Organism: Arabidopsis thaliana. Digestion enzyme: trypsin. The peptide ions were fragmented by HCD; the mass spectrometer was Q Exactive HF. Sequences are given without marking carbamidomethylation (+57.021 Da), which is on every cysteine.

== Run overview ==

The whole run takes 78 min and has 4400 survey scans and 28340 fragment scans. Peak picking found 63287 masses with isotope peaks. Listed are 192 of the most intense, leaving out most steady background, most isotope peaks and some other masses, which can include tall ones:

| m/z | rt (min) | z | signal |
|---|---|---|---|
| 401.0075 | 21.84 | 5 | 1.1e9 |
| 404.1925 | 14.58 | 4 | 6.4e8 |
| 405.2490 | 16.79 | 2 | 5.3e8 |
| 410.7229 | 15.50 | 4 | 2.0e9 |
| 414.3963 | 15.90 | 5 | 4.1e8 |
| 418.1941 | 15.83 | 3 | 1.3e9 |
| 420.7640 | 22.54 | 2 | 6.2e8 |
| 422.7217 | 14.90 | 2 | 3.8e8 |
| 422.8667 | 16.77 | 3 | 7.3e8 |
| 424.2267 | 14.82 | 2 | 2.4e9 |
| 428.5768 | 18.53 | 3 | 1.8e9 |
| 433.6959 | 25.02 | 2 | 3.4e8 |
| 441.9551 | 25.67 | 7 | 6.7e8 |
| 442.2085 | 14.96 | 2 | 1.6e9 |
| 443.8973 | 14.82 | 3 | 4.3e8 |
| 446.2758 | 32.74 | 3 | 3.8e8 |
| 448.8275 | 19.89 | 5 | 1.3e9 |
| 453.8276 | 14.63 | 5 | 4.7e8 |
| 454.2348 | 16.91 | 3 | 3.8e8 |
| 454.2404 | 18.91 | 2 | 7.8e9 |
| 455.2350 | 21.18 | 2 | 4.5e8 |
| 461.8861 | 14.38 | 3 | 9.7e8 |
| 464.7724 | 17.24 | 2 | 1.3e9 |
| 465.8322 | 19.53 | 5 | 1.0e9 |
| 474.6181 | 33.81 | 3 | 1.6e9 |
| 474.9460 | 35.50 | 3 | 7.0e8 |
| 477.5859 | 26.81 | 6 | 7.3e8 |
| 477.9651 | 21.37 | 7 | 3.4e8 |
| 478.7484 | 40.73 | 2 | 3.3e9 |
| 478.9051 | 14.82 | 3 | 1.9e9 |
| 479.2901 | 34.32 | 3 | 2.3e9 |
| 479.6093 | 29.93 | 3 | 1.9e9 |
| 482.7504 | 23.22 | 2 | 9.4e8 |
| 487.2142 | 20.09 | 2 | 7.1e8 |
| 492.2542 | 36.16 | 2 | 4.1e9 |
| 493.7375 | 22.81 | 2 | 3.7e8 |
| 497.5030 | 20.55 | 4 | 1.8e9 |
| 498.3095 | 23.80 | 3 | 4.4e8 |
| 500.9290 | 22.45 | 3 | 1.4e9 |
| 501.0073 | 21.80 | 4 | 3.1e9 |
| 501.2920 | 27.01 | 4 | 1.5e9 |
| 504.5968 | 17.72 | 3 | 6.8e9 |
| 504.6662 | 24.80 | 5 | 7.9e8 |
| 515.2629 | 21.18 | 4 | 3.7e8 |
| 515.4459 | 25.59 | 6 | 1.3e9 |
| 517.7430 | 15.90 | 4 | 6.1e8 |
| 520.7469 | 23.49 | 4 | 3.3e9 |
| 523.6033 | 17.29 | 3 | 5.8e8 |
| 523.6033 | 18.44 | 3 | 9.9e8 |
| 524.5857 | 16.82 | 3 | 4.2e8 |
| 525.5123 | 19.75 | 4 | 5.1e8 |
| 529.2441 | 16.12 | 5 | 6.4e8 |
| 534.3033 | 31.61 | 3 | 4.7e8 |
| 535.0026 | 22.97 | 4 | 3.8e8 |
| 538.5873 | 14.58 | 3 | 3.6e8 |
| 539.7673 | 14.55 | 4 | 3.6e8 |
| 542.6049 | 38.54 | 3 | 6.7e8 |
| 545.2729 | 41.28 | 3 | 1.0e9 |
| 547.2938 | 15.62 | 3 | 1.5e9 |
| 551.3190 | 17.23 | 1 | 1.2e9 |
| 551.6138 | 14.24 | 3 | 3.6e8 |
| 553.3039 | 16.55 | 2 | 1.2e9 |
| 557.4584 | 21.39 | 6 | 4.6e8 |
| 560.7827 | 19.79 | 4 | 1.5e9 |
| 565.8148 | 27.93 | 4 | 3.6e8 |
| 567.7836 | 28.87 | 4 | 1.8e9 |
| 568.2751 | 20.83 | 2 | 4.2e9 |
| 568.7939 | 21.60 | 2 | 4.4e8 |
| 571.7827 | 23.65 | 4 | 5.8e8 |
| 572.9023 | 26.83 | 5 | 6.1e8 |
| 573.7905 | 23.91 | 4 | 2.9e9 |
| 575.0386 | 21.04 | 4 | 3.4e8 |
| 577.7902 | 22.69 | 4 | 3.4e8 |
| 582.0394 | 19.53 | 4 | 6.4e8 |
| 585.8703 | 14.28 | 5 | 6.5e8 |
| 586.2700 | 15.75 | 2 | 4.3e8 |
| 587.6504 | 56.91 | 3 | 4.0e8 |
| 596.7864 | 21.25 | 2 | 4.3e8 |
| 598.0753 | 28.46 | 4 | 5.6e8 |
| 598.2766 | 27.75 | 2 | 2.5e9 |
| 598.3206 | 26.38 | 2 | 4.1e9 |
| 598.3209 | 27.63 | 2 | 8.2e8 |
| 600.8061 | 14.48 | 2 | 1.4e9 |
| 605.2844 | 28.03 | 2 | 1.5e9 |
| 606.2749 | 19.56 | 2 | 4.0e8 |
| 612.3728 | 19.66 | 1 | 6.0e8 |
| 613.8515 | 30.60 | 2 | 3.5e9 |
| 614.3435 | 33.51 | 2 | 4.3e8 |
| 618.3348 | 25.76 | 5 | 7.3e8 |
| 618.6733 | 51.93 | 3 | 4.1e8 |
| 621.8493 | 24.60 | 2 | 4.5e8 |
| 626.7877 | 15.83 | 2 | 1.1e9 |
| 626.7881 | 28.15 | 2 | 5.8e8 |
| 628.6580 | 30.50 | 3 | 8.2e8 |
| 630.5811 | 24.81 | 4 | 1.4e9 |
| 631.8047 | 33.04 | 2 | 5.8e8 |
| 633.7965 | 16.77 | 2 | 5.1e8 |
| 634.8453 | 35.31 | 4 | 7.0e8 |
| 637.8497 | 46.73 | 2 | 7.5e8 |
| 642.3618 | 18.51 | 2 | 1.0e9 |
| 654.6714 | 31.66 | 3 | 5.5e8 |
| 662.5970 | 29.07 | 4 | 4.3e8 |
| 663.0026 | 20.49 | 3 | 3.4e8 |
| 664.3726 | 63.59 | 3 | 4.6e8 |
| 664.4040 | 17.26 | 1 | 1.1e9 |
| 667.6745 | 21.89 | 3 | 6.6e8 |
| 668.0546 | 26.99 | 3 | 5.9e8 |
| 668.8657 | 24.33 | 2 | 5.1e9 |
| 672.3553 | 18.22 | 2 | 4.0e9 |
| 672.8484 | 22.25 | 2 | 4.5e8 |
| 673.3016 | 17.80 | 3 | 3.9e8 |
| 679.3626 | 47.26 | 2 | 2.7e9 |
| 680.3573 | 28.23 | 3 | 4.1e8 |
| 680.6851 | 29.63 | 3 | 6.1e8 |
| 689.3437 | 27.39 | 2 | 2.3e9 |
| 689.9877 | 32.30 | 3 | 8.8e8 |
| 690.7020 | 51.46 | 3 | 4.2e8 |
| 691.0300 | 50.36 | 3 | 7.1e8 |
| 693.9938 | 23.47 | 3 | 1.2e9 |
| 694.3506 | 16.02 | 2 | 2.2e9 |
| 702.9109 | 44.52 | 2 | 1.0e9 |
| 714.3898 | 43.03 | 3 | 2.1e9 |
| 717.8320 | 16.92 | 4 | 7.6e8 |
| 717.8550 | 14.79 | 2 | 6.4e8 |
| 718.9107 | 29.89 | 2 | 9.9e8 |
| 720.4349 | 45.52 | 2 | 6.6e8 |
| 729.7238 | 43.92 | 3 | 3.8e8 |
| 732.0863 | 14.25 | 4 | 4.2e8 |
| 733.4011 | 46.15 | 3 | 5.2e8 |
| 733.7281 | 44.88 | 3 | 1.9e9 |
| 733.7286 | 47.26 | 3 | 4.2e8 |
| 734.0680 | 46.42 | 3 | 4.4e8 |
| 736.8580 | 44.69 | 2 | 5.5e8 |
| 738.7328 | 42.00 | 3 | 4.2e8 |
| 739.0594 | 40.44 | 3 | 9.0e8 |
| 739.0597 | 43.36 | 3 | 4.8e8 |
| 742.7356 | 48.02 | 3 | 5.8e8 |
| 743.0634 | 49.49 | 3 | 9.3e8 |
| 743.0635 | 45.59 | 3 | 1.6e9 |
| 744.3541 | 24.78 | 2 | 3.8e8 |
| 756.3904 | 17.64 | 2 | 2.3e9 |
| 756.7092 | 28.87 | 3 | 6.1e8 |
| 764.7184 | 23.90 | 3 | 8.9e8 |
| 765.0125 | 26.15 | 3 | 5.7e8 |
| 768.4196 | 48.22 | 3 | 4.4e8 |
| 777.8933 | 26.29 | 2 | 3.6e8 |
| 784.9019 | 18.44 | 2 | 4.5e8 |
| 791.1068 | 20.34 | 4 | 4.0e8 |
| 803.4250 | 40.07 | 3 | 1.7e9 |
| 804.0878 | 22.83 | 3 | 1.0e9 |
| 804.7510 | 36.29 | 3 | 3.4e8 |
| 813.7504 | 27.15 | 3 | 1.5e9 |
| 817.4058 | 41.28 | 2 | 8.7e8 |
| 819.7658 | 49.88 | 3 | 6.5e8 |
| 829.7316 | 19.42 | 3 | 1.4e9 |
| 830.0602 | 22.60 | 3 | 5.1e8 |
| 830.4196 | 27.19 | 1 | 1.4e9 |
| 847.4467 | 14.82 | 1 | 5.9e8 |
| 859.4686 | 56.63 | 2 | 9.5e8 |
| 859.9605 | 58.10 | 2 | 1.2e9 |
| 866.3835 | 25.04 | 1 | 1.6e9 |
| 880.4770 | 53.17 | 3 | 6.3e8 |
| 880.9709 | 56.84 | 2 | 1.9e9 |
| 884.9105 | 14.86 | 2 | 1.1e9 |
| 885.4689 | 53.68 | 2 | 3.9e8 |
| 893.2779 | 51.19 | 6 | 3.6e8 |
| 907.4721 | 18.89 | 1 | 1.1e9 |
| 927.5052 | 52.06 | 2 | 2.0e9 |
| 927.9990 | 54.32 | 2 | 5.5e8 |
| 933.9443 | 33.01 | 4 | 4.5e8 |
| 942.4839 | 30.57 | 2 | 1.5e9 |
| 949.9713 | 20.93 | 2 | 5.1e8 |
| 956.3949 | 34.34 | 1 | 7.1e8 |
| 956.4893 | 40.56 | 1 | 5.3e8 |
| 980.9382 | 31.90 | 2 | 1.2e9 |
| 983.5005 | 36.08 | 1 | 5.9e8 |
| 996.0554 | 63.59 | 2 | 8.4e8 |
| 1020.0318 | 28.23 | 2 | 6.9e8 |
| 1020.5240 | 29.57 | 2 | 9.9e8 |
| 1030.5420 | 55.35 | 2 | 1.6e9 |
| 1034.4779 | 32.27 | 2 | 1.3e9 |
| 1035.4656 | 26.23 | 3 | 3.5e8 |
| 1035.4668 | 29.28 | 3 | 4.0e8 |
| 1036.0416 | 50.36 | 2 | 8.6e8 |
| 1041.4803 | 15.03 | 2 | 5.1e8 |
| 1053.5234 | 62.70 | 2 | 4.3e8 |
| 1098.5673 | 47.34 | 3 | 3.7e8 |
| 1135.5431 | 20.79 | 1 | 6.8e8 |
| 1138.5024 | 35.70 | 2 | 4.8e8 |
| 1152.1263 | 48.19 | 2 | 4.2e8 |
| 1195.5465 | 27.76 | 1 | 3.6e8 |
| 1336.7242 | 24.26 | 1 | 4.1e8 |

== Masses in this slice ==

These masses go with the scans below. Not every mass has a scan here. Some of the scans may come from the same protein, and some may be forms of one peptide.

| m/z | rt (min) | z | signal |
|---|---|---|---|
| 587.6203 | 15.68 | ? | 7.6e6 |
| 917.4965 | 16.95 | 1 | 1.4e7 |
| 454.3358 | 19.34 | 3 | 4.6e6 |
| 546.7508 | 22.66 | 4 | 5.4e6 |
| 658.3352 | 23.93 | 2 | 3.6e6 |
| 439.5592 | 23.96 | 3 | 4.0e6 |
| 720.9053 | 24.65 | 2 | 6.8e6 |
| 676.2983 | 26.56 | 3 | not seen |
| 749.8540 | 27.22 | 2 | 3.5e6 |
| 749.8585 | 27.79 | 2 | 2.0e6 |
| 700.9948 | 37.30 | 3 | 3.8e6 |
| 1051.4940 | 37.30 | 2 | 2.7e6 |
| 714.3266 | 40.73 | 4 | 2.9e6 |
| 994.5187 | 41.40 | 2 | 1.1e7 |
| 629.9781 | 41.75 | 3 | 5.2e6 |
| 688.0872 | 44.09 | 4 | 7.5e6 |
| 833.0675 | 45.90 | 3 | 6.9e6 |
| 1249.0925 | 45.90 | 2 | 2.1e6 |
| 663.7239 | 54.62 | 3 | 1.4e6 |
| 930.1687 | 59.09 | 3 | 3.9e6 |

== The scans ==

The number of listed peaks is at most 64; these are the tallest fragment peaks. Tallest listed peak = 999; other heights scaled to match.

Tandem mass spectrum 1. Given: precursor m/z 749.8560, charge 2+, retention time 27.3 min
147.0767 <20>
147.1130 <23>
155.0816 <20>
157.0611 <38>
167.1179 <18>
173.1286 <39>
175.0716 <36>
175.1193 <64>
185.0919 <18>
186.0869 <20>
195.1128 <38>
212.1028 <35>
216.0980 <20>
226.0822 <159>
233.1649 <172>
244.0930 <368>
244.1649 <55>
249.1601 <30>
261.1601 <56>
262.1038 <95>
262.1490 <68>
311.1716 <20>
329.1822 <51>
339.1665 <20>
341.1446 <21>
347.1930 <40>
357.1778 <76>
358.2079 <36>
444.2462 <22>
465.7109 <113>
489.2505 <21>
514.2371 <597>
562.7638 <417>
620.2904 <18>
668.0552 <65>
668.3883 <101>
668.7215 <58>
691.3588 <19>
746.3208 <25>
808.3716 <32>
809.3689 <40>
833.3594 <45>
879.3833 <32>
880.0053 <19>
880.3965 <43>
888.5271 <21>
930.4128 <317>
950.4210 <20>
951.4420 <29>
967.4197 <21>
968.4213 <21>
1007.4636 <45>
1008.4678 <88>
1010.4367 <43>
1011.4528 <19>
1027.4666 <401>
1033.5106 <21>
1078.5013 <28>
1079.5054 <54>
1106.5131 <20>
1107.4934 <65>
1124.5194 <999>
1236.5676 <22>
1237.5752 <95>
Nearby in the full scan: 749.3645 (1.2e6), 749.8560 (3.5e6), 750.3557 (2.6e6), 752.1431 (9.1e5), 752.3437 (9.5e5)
Fragment matches: 175.1193 y1 +R, 833.3594 y6, 930.4128 y7 +P, 465.7109 y7²⁺, 1027.4666 y8 +P, 514.2371 y8²⁺, 1124.5194 y9 +P, 562.7638 y9²⁺, 175.0716 b2 +SS, 262.1038 b3 +S, 1010.4367 y8-NH3, 1106.5131 y9-H2O, 1107.4934 y9-NH3, 157.0611 b2-H2O, 244.0930 b3-H2O, 357.1778 b4-H2O, 147.0767 a2, 167.1179 int(PP-CO), 185.0919 int(PS), 195.1128 int(PP)
ID: SSSLPPPSCFTYR
ID confidence: 0.99

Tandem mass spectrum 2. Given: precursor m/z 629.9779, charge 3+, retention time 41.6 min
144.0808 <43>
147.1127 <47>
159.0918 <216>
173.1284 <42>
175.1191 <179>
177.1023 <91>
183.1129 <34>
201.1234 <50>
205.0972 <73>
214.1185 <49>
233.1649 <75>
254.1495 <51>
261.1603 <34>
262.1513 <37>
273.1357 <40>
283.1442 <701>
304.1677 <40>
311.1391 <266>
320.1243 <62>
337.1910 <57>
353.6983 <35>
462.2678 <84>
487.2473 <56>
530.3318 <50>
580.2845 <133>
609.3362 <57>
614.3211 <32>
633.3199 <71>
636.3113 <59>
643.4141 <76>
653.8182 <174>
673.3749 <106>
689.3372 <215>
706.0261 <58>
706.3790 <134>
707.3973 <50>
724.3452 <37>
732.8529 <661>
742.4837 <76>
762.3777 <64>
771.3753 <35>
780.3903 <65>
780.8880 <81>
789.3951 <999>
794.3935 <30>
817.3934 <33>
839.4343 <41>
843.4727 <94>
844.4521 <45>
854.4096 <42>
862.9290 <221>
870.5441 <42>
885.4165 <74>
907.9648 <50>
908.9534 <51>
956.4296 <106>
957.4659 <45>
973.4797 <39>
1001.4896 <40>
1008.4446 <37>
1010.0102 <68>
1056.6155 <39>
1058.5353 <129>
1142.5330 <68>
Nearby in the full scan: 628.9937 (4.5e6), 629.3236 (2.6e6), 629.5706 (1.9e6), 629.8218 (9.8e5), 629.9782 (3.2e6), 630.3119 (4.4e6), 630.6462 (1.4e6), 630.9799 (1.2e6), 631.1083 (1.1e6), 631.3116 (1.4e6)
Fragment matches: 175.1191 y1 +R, 673.3749 y5, 337.1910 y5²⁺, 973.4797 y8 +AND, 487.2473 y8²⁺, 580.2845 y9²⁺ +W, 653.8182 y10²⁺ +F, 689.3372 y11²⁺ +A, 732.8529 y12²⁺ +S, 789.3951 y13²⁺ +L, 862.9290 y14²⁺ +F, 311.1391 b2 +YF, 771.3753 y6-NH3, 885.4165 y7-NH3, 1142.5330 y9-NH3, 724.3452 y12-NH3²⁺, 780.3903 y13-H2O²⁺, 780.8880 y13-NH3²⁺, 854.4096 y14-NH3²⁺, 283.1442 a2, 173.1284 int(LS-CO), 183.1129 int(LS-H2O), 201.1234 int(LS), 214.1185 int(NV), 233.1649 int(FL-CO), 261.1603 int(FL), 159.0918 immonium W
ID: YFLSAFWANDENVRR
ID confidence: 0.99

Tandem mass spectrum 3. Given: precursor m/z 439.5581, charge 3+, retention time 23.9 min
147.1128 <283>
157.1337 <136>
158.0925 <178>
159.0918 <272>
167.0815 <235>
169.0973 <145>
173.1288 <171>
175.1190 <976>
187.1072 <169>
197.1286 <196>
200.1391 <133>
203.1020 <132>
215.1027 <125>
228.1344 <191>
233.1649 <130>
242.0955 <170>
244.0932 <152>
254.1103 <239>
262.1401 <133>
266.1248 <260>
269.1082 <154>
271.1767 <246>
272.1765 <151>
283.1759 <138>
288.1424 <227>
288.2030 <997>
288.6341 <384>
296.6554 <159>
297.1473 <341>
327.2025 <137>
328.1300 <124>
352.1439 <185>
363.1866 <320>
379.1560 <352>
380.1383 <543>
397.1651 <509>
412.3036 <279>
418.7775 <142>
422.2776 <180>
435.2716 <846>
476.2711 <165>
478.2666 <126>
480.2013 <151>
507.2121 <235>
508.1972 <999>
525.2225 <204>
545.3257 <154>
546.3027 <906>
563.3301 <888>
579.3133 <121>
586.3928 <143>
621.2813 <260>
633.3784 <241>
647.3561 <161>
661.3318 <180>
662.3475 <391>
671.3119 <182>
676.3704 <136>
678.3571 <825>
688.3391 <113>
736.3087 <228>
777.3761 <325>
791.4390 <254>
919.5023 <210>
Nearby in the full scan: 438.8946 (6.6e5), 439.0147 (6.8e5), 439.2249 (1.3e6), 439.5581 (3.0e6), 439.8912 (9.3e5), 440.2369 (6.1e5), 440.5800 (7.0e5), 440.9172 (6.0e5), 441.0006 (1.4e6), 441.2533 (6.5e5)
Fragment matches: 175.1190 y1 +R, 288.2030 y2 +L, 435.2716 y3 +F, 563.3301 y4 +Q, 678.3571 y5 +D, 791.4390 y6 +I, 919.5023 y7 +Q, 397.1651 b3 +QMH, 525.2225 b4 +Q, 158.0925 y1-NH3, 271.1767 y2-NH3, 546.3027 y4-NH3, 661.3318 y5-NH3, 242.0955 b2-H2O, 379.1560 b3-H2O, 380.1383 b3-NH3, 507.2121 b4-H2O, 508.1972 b4-NH3, 254.1103 b4-H2O²⁺, 621.2813 b5-NH3, 736.3087 b6-NH3, 244.0932 int(DQ), 266.1248 int(HQ), 269.1082 int(MH)
ID: QMHQIDQFLR picked at isotope +1
ID confidence: 0.99

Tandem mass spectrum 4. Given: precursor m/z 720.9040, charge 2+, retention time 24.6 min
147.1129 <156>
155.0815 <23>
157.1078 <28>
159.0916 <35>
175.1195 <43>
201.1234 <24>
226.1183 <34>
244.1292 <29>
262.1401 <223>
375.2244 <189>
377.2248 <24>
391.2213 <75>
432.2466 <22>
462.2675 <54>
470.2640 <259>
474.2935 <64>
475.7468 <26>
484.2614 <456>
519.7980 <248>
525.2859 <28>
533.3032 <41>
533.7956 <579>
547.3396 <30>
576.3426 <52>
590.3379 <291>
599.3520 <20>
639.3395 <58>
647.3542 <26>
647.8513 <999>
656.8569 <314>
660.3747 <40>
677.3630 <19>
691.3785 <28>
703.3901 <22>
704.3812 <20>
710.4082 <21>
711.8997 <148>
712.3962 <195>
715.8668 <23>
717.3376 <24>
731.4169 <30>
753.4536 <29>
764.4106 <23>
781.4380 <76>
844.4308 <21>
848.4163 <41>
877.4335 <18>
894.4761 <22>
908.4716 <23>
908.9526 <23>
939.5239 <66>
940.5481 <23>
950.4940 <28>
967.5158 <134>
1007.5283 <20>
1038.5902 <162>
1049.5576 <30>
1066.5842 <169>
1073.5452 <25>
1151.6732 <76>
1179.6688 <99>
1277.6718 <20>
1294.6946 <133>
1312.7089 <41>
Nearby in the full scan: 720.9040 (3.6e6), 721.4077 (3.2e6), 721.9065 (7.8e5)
Fragment matches: 147.1129 y1 +K, 262.1401 y2 +D, 375.2244 y3 +L, 474.2935 y4 +V, 660.3747 y5 +W, 731.4169 y6 +A, 894.4761 y7 +Y, 547.3396 b4, 781.4380 b6 +YA, 391.2213 b6²⁺, 967.5158 b7 +W, 484.2614 b7²⁺, 1066.5842 b8 +V, 533.7956 b8²⁺, 1179.6688 b9 +L, 590.3379 b9²⁺, 1294.6946 b10 +D, 647.8513 b10²⁺, 244.1292 y2-H2O, 764.4106 b6-NH3, 950.4940 b7-NH3, 475.7468 b7-NH3²⁺, 1049.5576 b8-NH3, 525.2859 b8-NH3²⁺, 1277.6718 b10-NH3, 639.3395 b10-NH3²⁺, 939.5239 a7, 1038.5902 a8, 1151.6732 a9, 711.8997 precursor-H2O²⁺, 712.3962 precursor-NH3²⁺, 159.0916 immonium W
ID: RSFK(+28.03)YAWVLDK
ID confidence: 0.80

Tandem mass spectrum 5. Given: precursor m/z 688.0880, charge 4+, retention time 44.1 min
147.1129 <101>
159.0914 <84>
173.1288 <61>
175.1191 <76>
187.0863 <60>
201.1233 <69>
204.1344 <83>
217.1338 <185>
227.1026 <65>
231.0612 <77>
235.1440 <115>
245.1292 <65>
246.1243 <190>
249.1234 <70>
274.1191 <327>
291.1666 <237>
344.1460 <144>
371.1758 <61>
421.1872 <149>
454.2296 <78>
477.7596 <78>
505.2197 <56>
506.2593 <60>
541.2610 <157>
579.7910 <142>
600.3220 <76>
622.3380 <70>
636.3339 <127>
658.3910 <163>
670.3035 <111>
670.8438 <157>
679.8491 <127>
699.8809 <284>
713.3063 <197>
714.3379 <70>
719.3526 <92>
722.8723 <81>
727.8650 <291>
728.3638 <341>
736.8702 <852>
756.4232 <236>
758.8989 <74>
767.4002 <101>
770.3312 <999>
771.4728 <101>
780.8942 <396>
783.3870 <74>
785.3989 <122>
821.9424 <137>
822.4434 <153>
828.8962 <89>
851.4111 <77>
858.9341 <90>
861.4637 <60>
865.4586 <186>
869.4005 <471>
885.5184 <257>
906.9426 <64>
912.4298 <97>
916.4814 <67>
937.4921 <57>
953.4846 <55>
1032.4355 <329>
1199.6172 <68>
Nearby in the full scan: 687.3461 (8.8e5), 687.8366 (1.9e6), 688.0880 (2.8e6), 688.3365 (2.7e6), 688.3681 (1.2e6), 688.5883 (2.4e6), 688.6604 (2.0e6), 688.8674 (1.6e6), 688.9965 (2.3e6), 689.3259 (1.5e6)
Fragment matches: 147.1129 y1 +K, 204.1344 y2 +G, 291.1666 y3 +S, 454.2296 y4 +Y, 541.2610 y5 +S, 713.3063 y7 +GD, 770.3312 y8 +G, 869.4005 y9 +V, 274.1191 b2 +SW, 421.1872 b3 +F, 506.2593 b8²⁺, 579.7910 b9²⁺ +F, 636.3339 b10²⁺ +I, 679.8491 b11²⁺ +S, 736.8702 b12²⁺ +N, 858.9341 b14²⁺ +PF, 767.4002 b6-H2O, 670.8438 b11-H2O²⁺, 727.8650 b12-H2O²⁺, 728.3638 b12-NH3²⁺, 246.1243 a2, 173.1288 int(IS-CO), 201.1233 int(IS), 217.1338 int(PF-CO), 227.1026 int(PE), 245.1292 int(PF), 159.0914 immonium W
ID: SWFVKHPEFISNPFYVGGDSYSGK picked at isotope +1
ID confidence: 0.99

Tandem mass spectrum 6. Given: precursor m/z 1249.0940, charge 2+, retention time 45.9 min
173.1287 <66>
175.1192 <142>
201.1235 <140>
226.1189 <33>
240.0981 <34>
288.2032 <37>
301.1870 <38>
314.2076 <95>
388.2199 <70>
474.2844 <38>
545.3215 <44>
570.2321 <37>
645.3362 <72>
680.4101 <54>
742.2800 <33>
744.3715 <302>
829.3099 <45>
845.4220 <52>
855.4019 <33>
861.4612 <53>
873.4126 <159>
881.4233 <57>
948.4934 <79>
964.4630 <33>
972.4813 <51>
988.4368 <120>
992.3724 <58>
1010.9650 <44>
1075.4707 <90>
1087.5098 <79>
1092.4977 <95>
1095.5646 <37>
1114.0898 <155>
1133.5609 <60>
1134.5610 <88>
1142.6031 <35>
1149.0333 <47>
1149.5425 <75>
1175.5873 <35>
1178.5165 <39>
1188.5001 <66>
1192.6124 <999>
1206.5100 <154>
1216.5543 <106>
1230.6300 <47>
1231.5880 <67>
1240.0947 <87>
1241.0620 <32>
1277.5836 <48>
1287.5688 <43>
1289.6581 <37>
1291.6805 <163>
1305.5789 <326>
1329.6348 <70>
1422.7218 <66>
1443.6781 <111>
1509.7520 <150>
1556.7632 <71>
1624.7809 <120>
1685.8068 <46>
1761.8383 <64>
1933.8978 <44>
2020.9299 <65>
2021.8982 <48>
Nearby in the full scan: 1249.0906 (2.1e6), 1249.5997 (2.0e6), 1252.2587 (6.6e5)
Fragment matches: 175.1192 y1 +R, 288.2032 y2 +I, 474.2844 y3 +W, 545.3215 y4 +A, 861.4612 y7 +STQ, 948.4934 y8 +S, 1095.5646 y9 +F, 1192.6124 y10 +P, 1291.6805 y11 +V, 1422.7218 y12 +M, 1509.7520 y13 +S, 1624.7809 y14 +D, 1761.8383 y15 +H, 881.4233 y15²⁺, 1933.8978 y17 +GD, 2020.9299 y18 +S, 1010.9650 y18²⁺, 1092.4977 y19²⁺ +Y, 1149.0333 y20²⁺ +I, 201.1235 b2 +SL, 314.2076 b3 +I, 873.4126 b8, 988.4368 b9 +D, 1075.4707 b10 +S, 1206.5100 b11 +M, 1305.5789 b12 +V, 1175.5873 y10-NH3, 855.4019 b8-H2O, 1188.5001 b11-H2O, 1287.5688 b12-H2O, 173.1287 a2, 845.4220 a8, 1178.5165 a11, 1277.5836 a12, 1240.0947 precursor-H2O²⁺, 1149.5425 y20²⁺ 13C
ID: SLIYSGDHDSMVPFSSTQAWIR
ID confidence: 0.99

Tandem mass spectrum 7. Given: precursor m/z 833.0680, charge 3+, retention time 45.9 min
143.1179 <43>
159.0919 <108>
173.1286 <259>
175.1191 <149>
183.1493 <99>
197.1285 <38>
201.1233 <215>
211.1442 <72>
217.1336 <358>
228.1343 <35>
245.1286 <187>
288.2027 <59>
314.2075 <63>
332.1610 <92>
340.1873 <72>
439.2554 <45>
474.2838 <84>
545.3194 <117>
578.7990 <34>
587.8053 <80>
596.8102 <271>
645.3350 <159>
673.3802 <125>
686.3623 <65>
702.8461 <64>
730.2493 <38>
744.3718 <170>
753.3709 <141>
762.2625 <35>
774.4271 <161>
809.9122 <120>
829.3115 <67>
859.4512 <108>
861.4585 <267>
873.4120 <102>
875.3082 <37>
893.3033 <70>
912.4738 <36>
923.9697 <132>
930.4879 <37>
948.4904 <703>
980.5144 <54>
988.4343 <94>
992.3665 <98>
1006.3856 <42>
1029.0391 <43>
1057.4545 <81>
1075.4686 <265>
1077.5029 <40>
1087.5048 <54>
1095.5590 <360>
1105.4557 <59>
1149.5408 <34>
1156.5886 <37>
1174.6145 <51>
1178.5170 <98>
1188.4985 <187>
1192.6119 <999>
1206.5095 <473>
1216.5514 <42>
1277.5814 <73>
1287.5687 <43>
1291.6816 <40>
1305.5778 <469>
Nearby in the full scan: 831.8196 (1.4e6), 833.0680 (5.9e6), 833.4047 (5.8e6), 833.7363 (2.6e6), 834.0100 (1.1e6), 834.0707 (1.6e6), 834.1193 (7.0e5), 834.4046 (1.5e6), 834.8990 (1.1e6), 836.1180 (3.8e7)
Same neutral mass as scan 6, at another charge and at about the same time. Shared peaks include that scan's y2, y3, y4, y7, y8, y9, y10 and y11.
Fragment matches: 175.1191 y1 +R, 288.2027 y2 +I, 474.2838 y3 +W, 545.3194 y4 +A, 673.3802 y5 +Q, 774.4271 y6 +T, 861.4585 y7 +S, 948.4904 y8 +S, 1095.5590 y9 +F, 1192.6119 y10 +P, 596.8102 y10²⁺, 1291.6816 y11 +V, 201.1233 b2 +SL, 314.2075 b3 +I, 873.4120 b8, 988.4343 b9 +D, 1075.4686 b10 +S, 1206.5095 b11 +M, 1305.5778 b12 +V, 930.4879 y8-H2O, 587.8053 y10-H2O²⁺, 1057.4545 b10-H2O, 1188.4985 b11-H2O, 1287.5687 b12-H2O, 173.1286 a2, 1178.5170 a11, 1277.5814 a12, 197.1285 int(VP), 217.1336 int(PF-CO), 245.1286 int(PF), 332.1610 int(PFS), 159.0919 immonium W
ID: SLIYSGDHDSMVPFSSTQAWIR
ID confidence: 0.99

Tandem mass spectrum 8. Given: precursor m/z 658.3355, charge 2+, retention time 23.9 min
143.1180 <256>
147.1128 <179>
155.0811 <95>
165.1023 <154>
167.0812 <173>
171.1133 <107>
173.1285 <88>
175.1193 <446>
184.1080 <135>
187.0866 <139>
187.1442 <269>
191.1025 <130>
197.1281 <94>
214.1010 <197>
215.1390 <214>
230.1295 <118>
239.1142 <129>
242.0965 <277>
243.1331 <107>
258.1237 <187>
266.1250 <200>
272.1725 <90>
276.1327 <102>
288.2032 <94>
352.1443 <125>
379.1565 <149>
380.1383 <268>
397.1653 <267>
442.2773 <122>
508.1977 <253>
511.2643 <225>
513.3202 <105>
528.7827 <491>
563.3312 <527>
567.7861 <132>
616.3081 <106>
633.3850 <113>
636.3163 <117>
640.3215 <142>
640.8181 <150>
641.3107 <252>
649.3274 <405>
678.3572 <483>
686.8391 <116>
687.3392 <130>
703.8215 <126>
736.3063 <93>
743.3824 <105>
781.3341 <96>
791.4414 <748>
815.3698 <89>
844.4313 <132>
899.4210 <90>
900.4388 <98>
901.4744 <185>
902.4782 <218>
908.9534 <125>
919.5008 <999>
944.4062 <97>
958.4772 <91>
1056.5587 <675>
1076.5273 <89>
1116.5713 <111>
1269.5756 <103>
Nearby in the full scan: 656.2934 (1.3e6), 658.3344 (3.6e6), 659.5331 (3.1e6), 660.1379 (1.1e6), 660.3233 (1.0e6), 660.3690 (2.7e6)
Fragment matches: 175.1193 y1 +R, 288.2032 y2 +L, 563.3312 y4 +QF, 678.3572 y5 +D, 791.4414 y6 +I, 919.5008 y7 +Q, 1056.5587 y8 +H, 528.7827 y8²⁺, 397.1653 b3 +QMH, 902.4782 y7-NH3, 242.0965 b2-H2O, 379.1565 b3-H2O, 380.1383 b3-NH3, 508.1977 b4-NH3, 736.3063 b6-NH3, 649.3274 precursor-H2O²⁺, 266.1250 int(HQ), 276.1327 int(QF)
ID: QMHQIDQFLR
ID confidence: 0.99

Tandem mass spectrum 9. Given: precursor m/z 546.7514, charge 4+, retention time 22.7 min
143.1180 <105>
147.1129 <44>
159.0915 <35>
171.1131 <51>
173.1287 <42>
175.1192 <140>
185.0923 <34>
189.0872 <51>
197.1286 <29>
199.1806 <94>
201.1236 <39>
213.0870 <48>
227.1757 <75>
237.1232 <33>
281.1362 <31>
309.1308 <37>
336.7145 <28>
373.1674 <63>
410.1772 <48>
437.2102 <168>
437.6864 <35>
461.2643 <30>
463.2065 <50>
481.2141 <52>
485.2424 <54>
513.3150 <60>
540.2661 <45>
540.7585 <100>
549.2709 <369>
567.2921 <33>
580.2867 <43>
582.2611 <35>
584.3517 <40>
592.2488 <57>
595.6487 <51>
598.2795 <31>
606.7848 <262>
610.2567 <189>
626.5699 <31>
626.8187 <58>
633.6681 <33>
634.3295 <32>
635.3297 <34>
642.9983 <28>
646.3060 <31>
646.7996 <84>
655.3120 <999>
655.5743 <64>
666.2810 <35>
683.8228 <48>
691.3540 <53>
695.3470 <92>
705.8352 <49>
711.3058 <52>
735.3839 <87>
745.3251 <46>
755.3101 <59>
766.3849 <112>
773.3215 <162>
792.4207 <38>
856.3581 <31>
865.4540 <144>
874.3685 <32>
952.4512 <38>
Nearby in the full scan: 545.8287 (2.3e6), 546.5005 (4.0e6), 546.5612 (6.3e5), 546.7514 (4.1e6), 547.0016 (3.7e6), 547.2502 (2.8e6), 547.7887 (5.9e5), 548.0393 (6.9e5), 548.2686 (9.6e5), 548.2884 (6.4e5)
Fragment matches: 175.1192 y1 +R, 485.2424 y7²⁺, 549.2709 y8²⁺ +Q, 606.7848 y9²⁺ +D, 655.3120 y10²⁺ +P, 437.2102 y10³⁺, 705.8352 y11²⁺ +T, 309.1308 b4, 410.1772 b5 +T, 481.2141 b6 +A, 610.2567 b7 +E, 773.3215 b8 +Y, 874.3685 b9 +T, 437.6864 b9²⁺, 461.2643 y3-NH3, 792.4207 y6-NH3, 952.4512 y7-NH3, 540.2661 y8-H2O²⁺, 540.7585 y8-NH3²⁺, 646.3060 y10-H2O²⁺, 646.7996 y10-NH3²⁺, 463.2065 b6-H2O, 592.2488 b7-H2O, 755.3101 b8-H2O, 856.3581 b9-H2O, 281.1362 a4, 582.2611 a7, 745.3251 a8, 173.1287 int(SL-CO), 185.0923 int(PD-CO), 201.1236 int(SL), 213.0870 int(PD)
ID: GGGHTAEYTPDQCSLMFRR picked at isotope +1
ID confidence: 0.99

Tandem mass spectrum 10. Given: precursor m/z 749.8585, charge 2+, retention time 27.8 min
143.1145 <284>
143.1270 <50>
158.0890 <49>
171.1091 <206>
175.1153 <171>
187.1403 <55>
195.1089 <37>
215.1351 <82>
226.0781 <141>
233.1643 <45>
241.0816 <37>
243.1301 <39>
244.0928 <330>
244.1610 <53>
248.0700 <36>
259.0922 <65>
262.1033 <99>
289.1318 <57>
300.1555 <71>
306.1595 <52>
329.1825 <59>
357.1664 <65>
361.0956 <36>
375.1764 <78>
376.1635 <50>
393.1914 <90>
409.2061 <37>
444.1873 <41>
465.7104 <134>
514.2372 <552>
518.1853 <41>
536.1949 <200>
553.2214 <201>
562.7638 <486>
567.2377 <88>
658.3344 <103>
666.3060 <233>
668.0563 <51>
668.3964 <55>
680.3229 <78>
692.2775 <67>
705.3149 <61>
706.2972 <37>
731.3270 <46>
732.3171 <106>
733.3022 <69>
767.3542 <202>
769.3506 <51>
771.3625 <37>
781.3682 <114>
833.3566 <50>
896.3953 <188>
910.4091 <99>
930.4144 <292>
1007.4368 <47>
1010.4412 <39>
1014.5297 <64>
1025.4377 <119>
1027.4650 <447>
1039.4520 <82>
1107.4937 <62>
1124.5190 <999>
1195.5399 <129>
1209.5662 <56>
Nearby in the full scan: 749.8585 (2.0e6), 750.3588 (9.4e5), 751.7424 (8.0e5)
The same precursor as scan 1. Recurring here: that scan's b3, y6, y7, y7²⁺, y8, y8²⁺, y9 and y9²⁺.
Fragment matches: 833.3566 y6, 930.4144 y7 +P, 465.7104 y7²⁺, 1027.4650 y8 +P, 514.2372 y8²⁺, 1124.5190 y9 +P, 562.7638 y9²⁺, 262.1033 b3 +SSS, 1010.4412 y8-NH3, 1107.4937 y9-NH3, 244.0928 b3-H2O, 248.0700 int(SC)
ID: SSSLPPPSCFTYR
ID confidence: 0.90

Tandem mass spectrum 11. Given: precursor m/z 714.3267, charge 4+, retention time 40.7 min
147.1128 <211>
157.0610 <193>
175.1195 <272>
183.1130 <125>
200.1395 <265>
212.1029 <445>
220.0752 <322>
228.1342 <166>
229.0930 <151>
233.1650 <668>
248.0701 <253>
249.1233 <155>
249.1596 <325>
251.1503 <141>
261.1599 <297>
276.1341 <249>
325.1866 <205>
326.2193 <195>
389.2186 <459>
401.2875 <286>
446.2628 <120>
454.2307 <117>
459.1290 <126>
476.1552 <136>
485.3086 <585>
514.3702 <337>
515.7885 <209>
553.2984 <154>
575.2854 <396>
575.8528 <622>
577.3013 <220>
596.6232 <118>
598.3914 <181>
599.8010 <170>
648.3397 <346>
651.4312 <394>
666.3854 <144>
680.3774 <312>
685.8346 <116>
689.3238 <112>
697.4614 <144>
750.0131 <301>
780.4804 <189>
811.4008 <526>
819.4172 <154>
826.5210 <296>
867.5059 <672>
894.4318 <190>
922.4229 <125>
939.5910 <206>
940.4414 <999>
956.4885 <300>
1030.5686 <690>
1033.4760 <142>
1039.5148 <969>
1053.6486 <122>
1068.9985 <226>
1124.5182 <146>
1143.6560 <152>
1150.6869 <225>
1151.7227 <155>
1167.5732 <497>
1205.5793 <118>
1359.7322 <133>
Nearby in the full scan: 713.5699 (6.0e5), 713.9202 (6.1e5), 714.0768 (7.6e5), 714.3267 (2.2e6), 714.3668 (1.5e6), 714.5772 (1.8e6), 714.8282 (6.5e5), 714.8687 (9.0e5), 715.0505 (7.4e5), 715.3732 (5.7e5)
Fragment matches: 175.1195 y1 +R, 401.2875 y3 +LL, 514.3702 y4 +I, 651.4312 y5 +H, 326.2193 y5²⁺, 780.4804 y6 +E, 867.5059 y7 +S, 1030.5686 y8 +Y, 515.7885 y8²⁺, 1143.6560 y9 +I, 1359.7322 y11 +SE, 894.4318 y14²⁺ +HCM, 596.6232 y14³⁺, 1033.4760 y16²⁺ +YD, 689.3238 y16³⁺, 1068.9985 y17²⁺ +A, 248.0701 b2 +CS, 476.1552 b4 +NN, 1124.5182 y18-NH3²⁺, 459.1290 b4-NH3, 220.0752 a2
ID: CSNNLQAYDHCMSEIYSEHILLR picked at isotope +1
ID confidence: 0.98

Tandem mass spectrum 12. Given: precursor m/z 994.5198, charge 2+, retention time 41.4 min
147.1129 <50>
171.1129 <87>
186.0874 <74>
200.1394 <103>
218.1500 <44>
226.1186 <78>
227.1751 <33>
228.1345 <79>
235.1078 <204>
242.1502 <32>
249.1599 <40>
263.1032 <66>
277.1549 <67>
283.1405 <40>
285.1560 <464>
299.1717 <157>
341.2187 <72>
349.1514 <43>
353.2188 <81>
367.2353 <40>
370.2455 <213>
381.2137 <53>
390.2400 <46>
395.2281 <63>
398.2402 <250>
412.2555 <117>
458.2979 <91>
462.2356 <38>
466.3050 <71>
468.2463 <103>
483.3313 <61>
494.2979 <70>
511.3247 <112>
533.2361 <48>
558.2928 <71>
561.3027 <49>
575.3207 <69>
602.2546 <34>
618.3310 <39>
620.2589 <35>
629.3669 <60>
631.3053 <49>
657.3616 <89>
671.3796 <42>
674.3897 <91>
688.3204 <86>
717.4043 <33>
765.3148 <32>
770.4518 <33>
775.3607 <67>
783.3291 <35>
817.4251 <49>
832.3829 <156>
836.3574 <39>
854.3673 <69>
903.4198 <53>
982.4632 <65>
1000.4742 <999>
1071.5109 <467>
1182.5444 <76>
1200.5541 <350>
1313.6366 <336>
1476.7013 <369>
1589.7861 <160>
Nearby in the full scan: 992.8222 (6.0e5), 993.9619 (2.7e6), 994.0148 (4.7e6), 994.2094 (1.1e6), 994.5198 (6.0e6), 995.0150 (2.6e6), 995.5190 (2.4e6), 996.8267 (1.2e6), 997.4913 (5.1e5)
Fragment matches: 147.1129 y1 +K, 218.1500 y2 +A, 381.2137 y3 +Y, 468.2463 y4 +S, 631.3053 y5 +Y, 775.3607 y7 +SG, 832.3829 y8 +G, 903.4198 y9 +A, 1000.4742 y10 +P, 1071.5109 y11 +A, 1200.5541 y12 +E, 1313.6366 y13 +L, 1476.7013 y14 +Y, 1589.7861 y15 +L, 171.1129 b2 +VA, 285.1560 b3 +N, 398.2402 b4 +I, 511.3247 b5 +L, 674.3897 b6 +Y, 200.1394 y2-H2O, 982.4632 y10-H2O, 1182.5444 y12-H2O, 494.2979 b5-NH3, 657.3616 b6-NH3, 770.4518 b7-NH3, 370.2455 a4, 483.3313 a5, 186.0874 int(AN), 226.1186 int(PAG), 227.1751 int(IL), 228.1345 int(NI), 235.1078 int(YA), 249.1599 int(LY-CO), 277.1549 int(LY), 299.1717 int(ANI), 341.2187 int(NIL), 390.2400 int(ILY), 412.2555 int(ANIL), 533.2361 int(PAGSGY)
ID: VANILYLEAPAGSGYSYAK picked at isotope +1
ID confidence: 0.99

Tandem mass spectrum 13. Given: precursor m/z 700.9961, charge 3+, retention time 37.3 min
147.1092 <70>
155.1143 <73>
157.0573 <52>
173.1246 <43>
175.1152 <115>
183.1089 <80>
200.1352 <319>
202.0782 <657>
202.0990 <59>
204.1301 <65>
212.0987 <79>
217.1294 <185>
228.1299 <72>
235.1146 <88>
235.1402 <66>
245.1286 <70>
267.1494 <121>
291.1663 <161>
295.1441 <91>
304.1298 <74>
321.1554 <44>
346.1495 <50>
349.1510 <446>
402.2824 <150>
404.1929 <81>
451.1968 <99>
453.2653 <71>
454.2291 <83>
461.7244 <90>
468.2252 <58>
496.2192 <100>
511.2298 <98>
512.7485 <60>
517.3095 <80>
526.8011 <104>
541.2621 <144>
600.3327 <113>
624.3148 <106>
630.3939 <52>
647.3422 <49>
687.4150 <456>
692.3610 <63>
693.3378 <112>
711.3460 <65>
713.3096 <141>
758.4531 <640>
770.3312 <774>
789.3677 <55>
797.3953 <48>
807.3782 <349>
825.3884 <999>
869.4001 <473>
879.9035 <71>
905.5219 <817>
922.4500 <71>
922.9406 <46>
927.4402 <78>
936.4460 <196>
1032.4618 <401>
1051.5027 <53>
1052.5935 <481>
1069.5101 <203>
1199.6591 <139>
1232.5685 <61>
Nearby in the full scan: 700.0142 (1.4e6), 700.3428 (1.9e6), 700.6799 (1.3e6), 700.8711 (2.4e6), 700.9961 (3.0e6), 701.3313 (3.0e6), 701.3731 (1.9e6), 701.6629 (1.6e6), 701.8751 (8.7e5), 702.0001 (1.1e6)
Fragment matches: 291.1663 y3 +SGK, 454.2291 y4 +Y, 541.2621 y5 +S, 713.3096 y7 +GD, 770.3312 y8 +G, 869.4001 y9 +V, 1032.4618 y10 +Y, 511.2298 b4, 624.3148 b5 +I, 711.3460 b6 +S, 825.3884 b7 +N, 922.4500 b8 +P, 461.7244 b8²⁺, 1069.5101 b9 +F, 1232.5685 b10 +Y, 346.1495 b3-H2O, 693.3378 b6-H2O, 807.3782 b7-H2O, 404.1929 b7-H2O²⁺, 1051.5027 b9-H2O, 797.3953 a7, 245.1286 int(PF)
ID: HPEFISNPFYVGGDSYSGK
ID confidence: 0.99
Looks chimeric with: SNFFFAGIDKVR/2 at m/z 700.87, with 349.1510 b3, 402.2824 y3, 496.2192 b4, 517.3095 y4, 630.3939 y5, 687.4150 y6, 758.4531 y7, 905.5219 y8, 1052.5935 y9, 1199.6591 y10

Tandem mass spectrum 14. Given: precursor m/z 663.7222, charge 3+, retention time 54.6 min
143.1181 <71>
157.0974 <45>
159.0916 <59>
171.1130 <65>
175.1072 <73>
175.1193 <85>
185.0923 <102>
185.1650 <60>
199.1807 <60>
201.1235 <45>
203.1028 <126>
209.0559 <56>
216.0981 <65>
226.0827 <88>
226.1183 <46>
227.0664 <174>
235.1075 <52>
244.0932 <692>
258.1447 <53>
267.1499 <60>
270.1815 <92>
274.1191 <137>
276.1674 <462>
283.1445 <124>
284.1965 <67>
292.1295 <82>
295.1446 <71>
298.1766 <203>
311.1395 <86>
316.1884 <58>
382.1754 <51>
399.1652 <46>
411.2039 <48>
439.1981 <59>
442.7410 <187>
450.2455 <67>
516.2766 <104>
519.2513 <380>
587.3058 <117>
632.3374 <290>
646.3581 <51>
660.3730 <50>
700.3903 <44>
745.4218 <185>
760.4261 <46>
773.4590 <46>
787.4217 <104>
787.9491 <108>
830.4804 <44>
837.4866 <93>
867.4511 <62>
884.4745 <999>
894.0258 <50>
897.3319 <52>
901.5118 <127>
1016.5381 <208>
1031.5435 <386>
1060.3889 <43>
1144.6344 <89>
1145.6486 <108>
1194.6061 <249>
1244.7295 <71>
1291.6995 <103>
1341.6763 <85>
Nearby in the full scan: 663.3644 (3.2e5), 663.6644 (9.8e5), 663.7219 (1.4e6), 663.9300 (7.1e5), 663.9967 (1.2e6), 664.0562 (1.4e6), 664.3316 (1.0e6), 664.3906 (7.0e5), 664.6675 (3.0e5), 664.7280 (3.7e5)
Fragment matches: 175.1193 y1 +R, 276.1674 y2 +T, 519.2513 y5 +GAD, 632.3374 y6 +L, 745.4218 y7 +I, 901.5118 y9 +GV, 1016.5381 y10 +D, 1144.6344 y11 +K, 1291.6995 y12 +F, 646.3581 y12²⁺, 787.9491 y15²⁺ +GLI, 837.4866 y16²⁺ +V, 894.0258 y17²⁺ +I, 203.1028 b2 +TT, 316.1884 b3 +I, 1145.6486 b11, 1244.7295 b12 +V, 185.0923 b2-H2O, 298.1766 b3-H2O, 175.1072 a2, 143.1181 int(GL-CO), 157.0974 int(VG), 171.1130 int(GL), 244.0932 int(GAD), 270.1815 int(IVG), 284.1965 int(GLI)
ID: TTIVGLIFKDGVILGADTR
ID confidence: 0.99

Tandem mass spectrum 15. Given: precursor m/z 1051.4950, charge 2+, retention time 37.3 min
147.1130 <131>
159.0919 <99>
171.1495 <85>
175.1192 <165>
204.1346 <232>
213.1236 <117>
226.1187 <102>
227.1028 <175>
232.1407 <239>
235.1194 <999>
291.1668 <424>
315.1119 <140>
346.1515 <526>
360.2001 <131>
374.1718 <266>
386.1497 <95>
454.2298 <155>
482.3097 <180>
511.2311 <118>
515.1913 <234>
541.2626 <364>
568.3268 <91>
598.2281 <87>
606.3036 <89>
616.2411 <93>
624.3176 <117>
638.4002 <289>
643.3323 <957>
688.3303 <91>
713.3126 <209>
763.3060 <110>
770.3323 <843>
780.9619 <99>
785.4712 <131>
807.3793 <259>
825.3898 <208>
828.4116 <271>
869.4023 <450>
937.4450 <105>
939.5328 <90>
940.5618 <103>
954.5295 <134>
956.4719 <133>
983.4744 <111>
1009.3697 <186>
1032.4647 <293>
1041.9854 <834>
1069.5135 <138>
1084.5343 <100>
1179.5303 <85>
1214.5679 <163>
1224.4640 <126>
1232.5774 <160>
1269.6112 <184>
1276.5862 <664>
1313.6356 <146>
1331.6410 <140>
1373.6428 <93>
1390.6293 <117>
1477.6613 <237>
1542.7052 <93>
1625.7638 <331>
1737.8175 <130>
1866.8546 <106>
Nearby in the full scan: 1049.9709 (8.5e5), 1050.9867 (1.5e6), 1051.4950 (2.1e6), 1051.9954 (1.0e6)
Fragment matches: 147.1130 y1 +K, 204.1346 y2 +G, 291.1668 y3 +S, 454.2298 y4 +Y, 541.2626 y5 +S, 713.3126 y7 +GD, 770.3323 y8 +G, 869.4023 y9 +V, 1032.4647 y10 +Y, 1179.5303 y11 +F, 1276.5862 y12 +P, 1390.6293 y13 +N, 1477.6613 y14 +S, 1737.8175 y16 +FI, 1866.8546 y17 +E, 235.1194 b2 +HP, 511.2311 b4 +EF, 624.3176 b5 +I, 825.3898 b7 +SN, 1069.5135 b9 +PF, 1232.5774 b10 +Y, 1331.6410 b11 +V, 346.1515 b3-H2O, 606.3036 b5-H2O, 807.3793 b7-H2O, 1214.5679 b10-H2O, 1313.6356 b11-H2O, 1542.7052 b14-H2O, 1041.9854 precursor-H2O²⁺, 227.1028 int(PE), 374.1718 int(PEF), 688.3303 int(PEFISN)
ID: HPEFISNPFYVGGDSYSGK picked at isotope +1
ID confidence: 0.99

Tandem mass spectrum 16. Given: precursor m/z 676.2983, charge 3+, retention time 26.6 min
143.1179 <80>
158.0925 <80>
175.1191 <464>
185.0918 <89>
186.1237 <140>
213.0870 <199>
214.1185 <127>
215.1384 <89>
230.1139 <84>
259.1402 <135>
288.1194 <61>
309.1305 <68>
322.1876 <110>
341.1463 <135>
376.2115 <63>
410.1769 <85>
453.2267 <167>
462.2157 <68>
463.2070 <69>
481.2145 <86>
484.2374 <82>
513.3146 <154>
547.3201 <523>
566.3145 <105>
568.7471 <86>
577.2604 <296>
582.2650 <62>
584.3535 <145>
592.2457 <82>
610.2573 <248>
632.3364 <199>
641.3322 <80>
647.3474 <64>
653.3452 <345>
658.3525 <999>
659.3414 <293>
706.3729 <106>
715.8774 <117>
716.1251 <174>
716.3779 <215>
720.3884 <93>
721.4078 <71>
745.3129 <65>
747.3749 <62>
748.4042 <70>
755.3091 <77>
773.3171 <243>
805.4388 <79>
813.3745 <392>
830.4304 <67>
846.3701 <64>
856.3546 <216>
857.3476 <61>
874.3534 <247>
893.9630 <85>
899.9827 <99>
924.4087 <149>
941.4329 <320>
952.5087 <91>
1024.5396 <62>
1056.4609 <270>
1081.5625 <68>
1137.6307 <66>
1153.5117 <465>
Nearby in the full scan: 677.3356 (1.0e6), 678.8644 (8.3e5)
Fragment matches: 175.1191 y1 +R, 322.1876 y2 +F, 453.2267 y3 +M, 566.3145 y4 +L, 653.3452 y5 +S, 813.3745 y6 +C, 941.4329 y7 +Q, 1056.4609 y8 +D, 1153.5117 y9 +P, 577.2604 y9²⁺, 309.1305 b4, 410.1769 b5 +T, 481.2145 b6 +A, 610.2573 b7 +E, 773.3171 b8 +Y, 158.0925 y1-NH3, 924.4087 y7-NH3, 462.2157 y7-H2O²⁺, 568.7471 y9-NH3²⁺, 463.2070 b6-H2O, 592.2457 b7-H2O, 755.3091 b8-H2O, 856.3546 b9-H2O, 582.2650 a7, 185.0918 int(PD-CO), 213.0870 int(PD), 341.1463 int(PDQ)
ID: GGGHTAEYTPDQCSLMFR
ID confidence: 0.99

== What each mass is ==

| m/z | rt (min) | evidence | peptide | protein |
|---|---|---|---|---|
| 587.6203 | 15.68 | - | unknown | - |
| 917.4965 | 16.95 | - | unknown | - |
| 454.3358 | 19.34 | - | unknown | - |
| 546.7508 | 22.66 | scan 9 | GGGHTAEYTPDQCSLMFRR picked at isotope +1 | SCPL19 |
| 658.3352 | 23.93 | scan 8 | QMHQIDQFLR | SCPL19 |
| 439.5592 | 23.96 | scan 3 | QMHQIDQFLR picked at isotope +1 | SCPL19 |
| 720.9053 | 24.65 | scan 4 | RSFK(+28.03)YAWVLDK (uncertain) | A1, if the peptide is right |
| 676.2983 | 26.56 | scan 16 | GGGHTAEYTPDQCSLMFR | SCPL19 |
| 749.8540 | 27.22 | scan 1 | SSSLPPPSCFTYR | SCPL19 |
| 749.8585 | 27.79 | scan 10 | SSSLPPPSCFTYR | SCPL19 |
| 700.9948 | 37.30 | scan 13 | HPEFISNPFYVGGDSYSGK | SCPL19 |
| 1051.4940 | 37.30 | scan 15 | HPEFISNPFYVGGDSYSGK picked at isotope +1 | SCPL19 |
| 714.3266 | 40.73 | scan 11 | CSNNLQAYDHCMSEIYSEHILLR picked at isotope +1 | SCPL19 |
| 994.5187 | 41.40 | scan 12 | VANILYLEAPAGSGYSYAK picked at isotope +1 | SCPL19 |
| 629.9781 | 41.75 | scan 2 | YFLSAFWANDENVRR | SCPL19 |
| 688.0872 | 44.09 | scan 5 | SWFVKHPEFISNPFYVGGDSYSGK picked at isotope +1 | SCPL19 |
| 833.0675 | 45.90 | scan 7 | SLIYSGDHDSMVPFSSTQAWIR | SCPL19 |
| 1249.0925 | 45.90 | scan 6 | SLIYSGDHDSMVPFSSTQAWIR | SCPL19 |
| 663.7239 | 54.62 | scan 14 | TTIVGLIFKDGVILGADTR | PBB1 (or a close relative) |
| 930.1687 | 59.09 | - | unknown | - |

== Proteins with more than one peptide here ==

- Scans 1, 2, 3, 5, 6, 7, 8, 9, 10, 11, 12, 13, 15 and 16: 10 peptides of Serine carboxypeptidase-like 19 (SCPL19, Q8VZU3). These scans cover residues 119-137, 149-182, 260-282, 312-339, 381-402 and 440-458 of its 465 residues.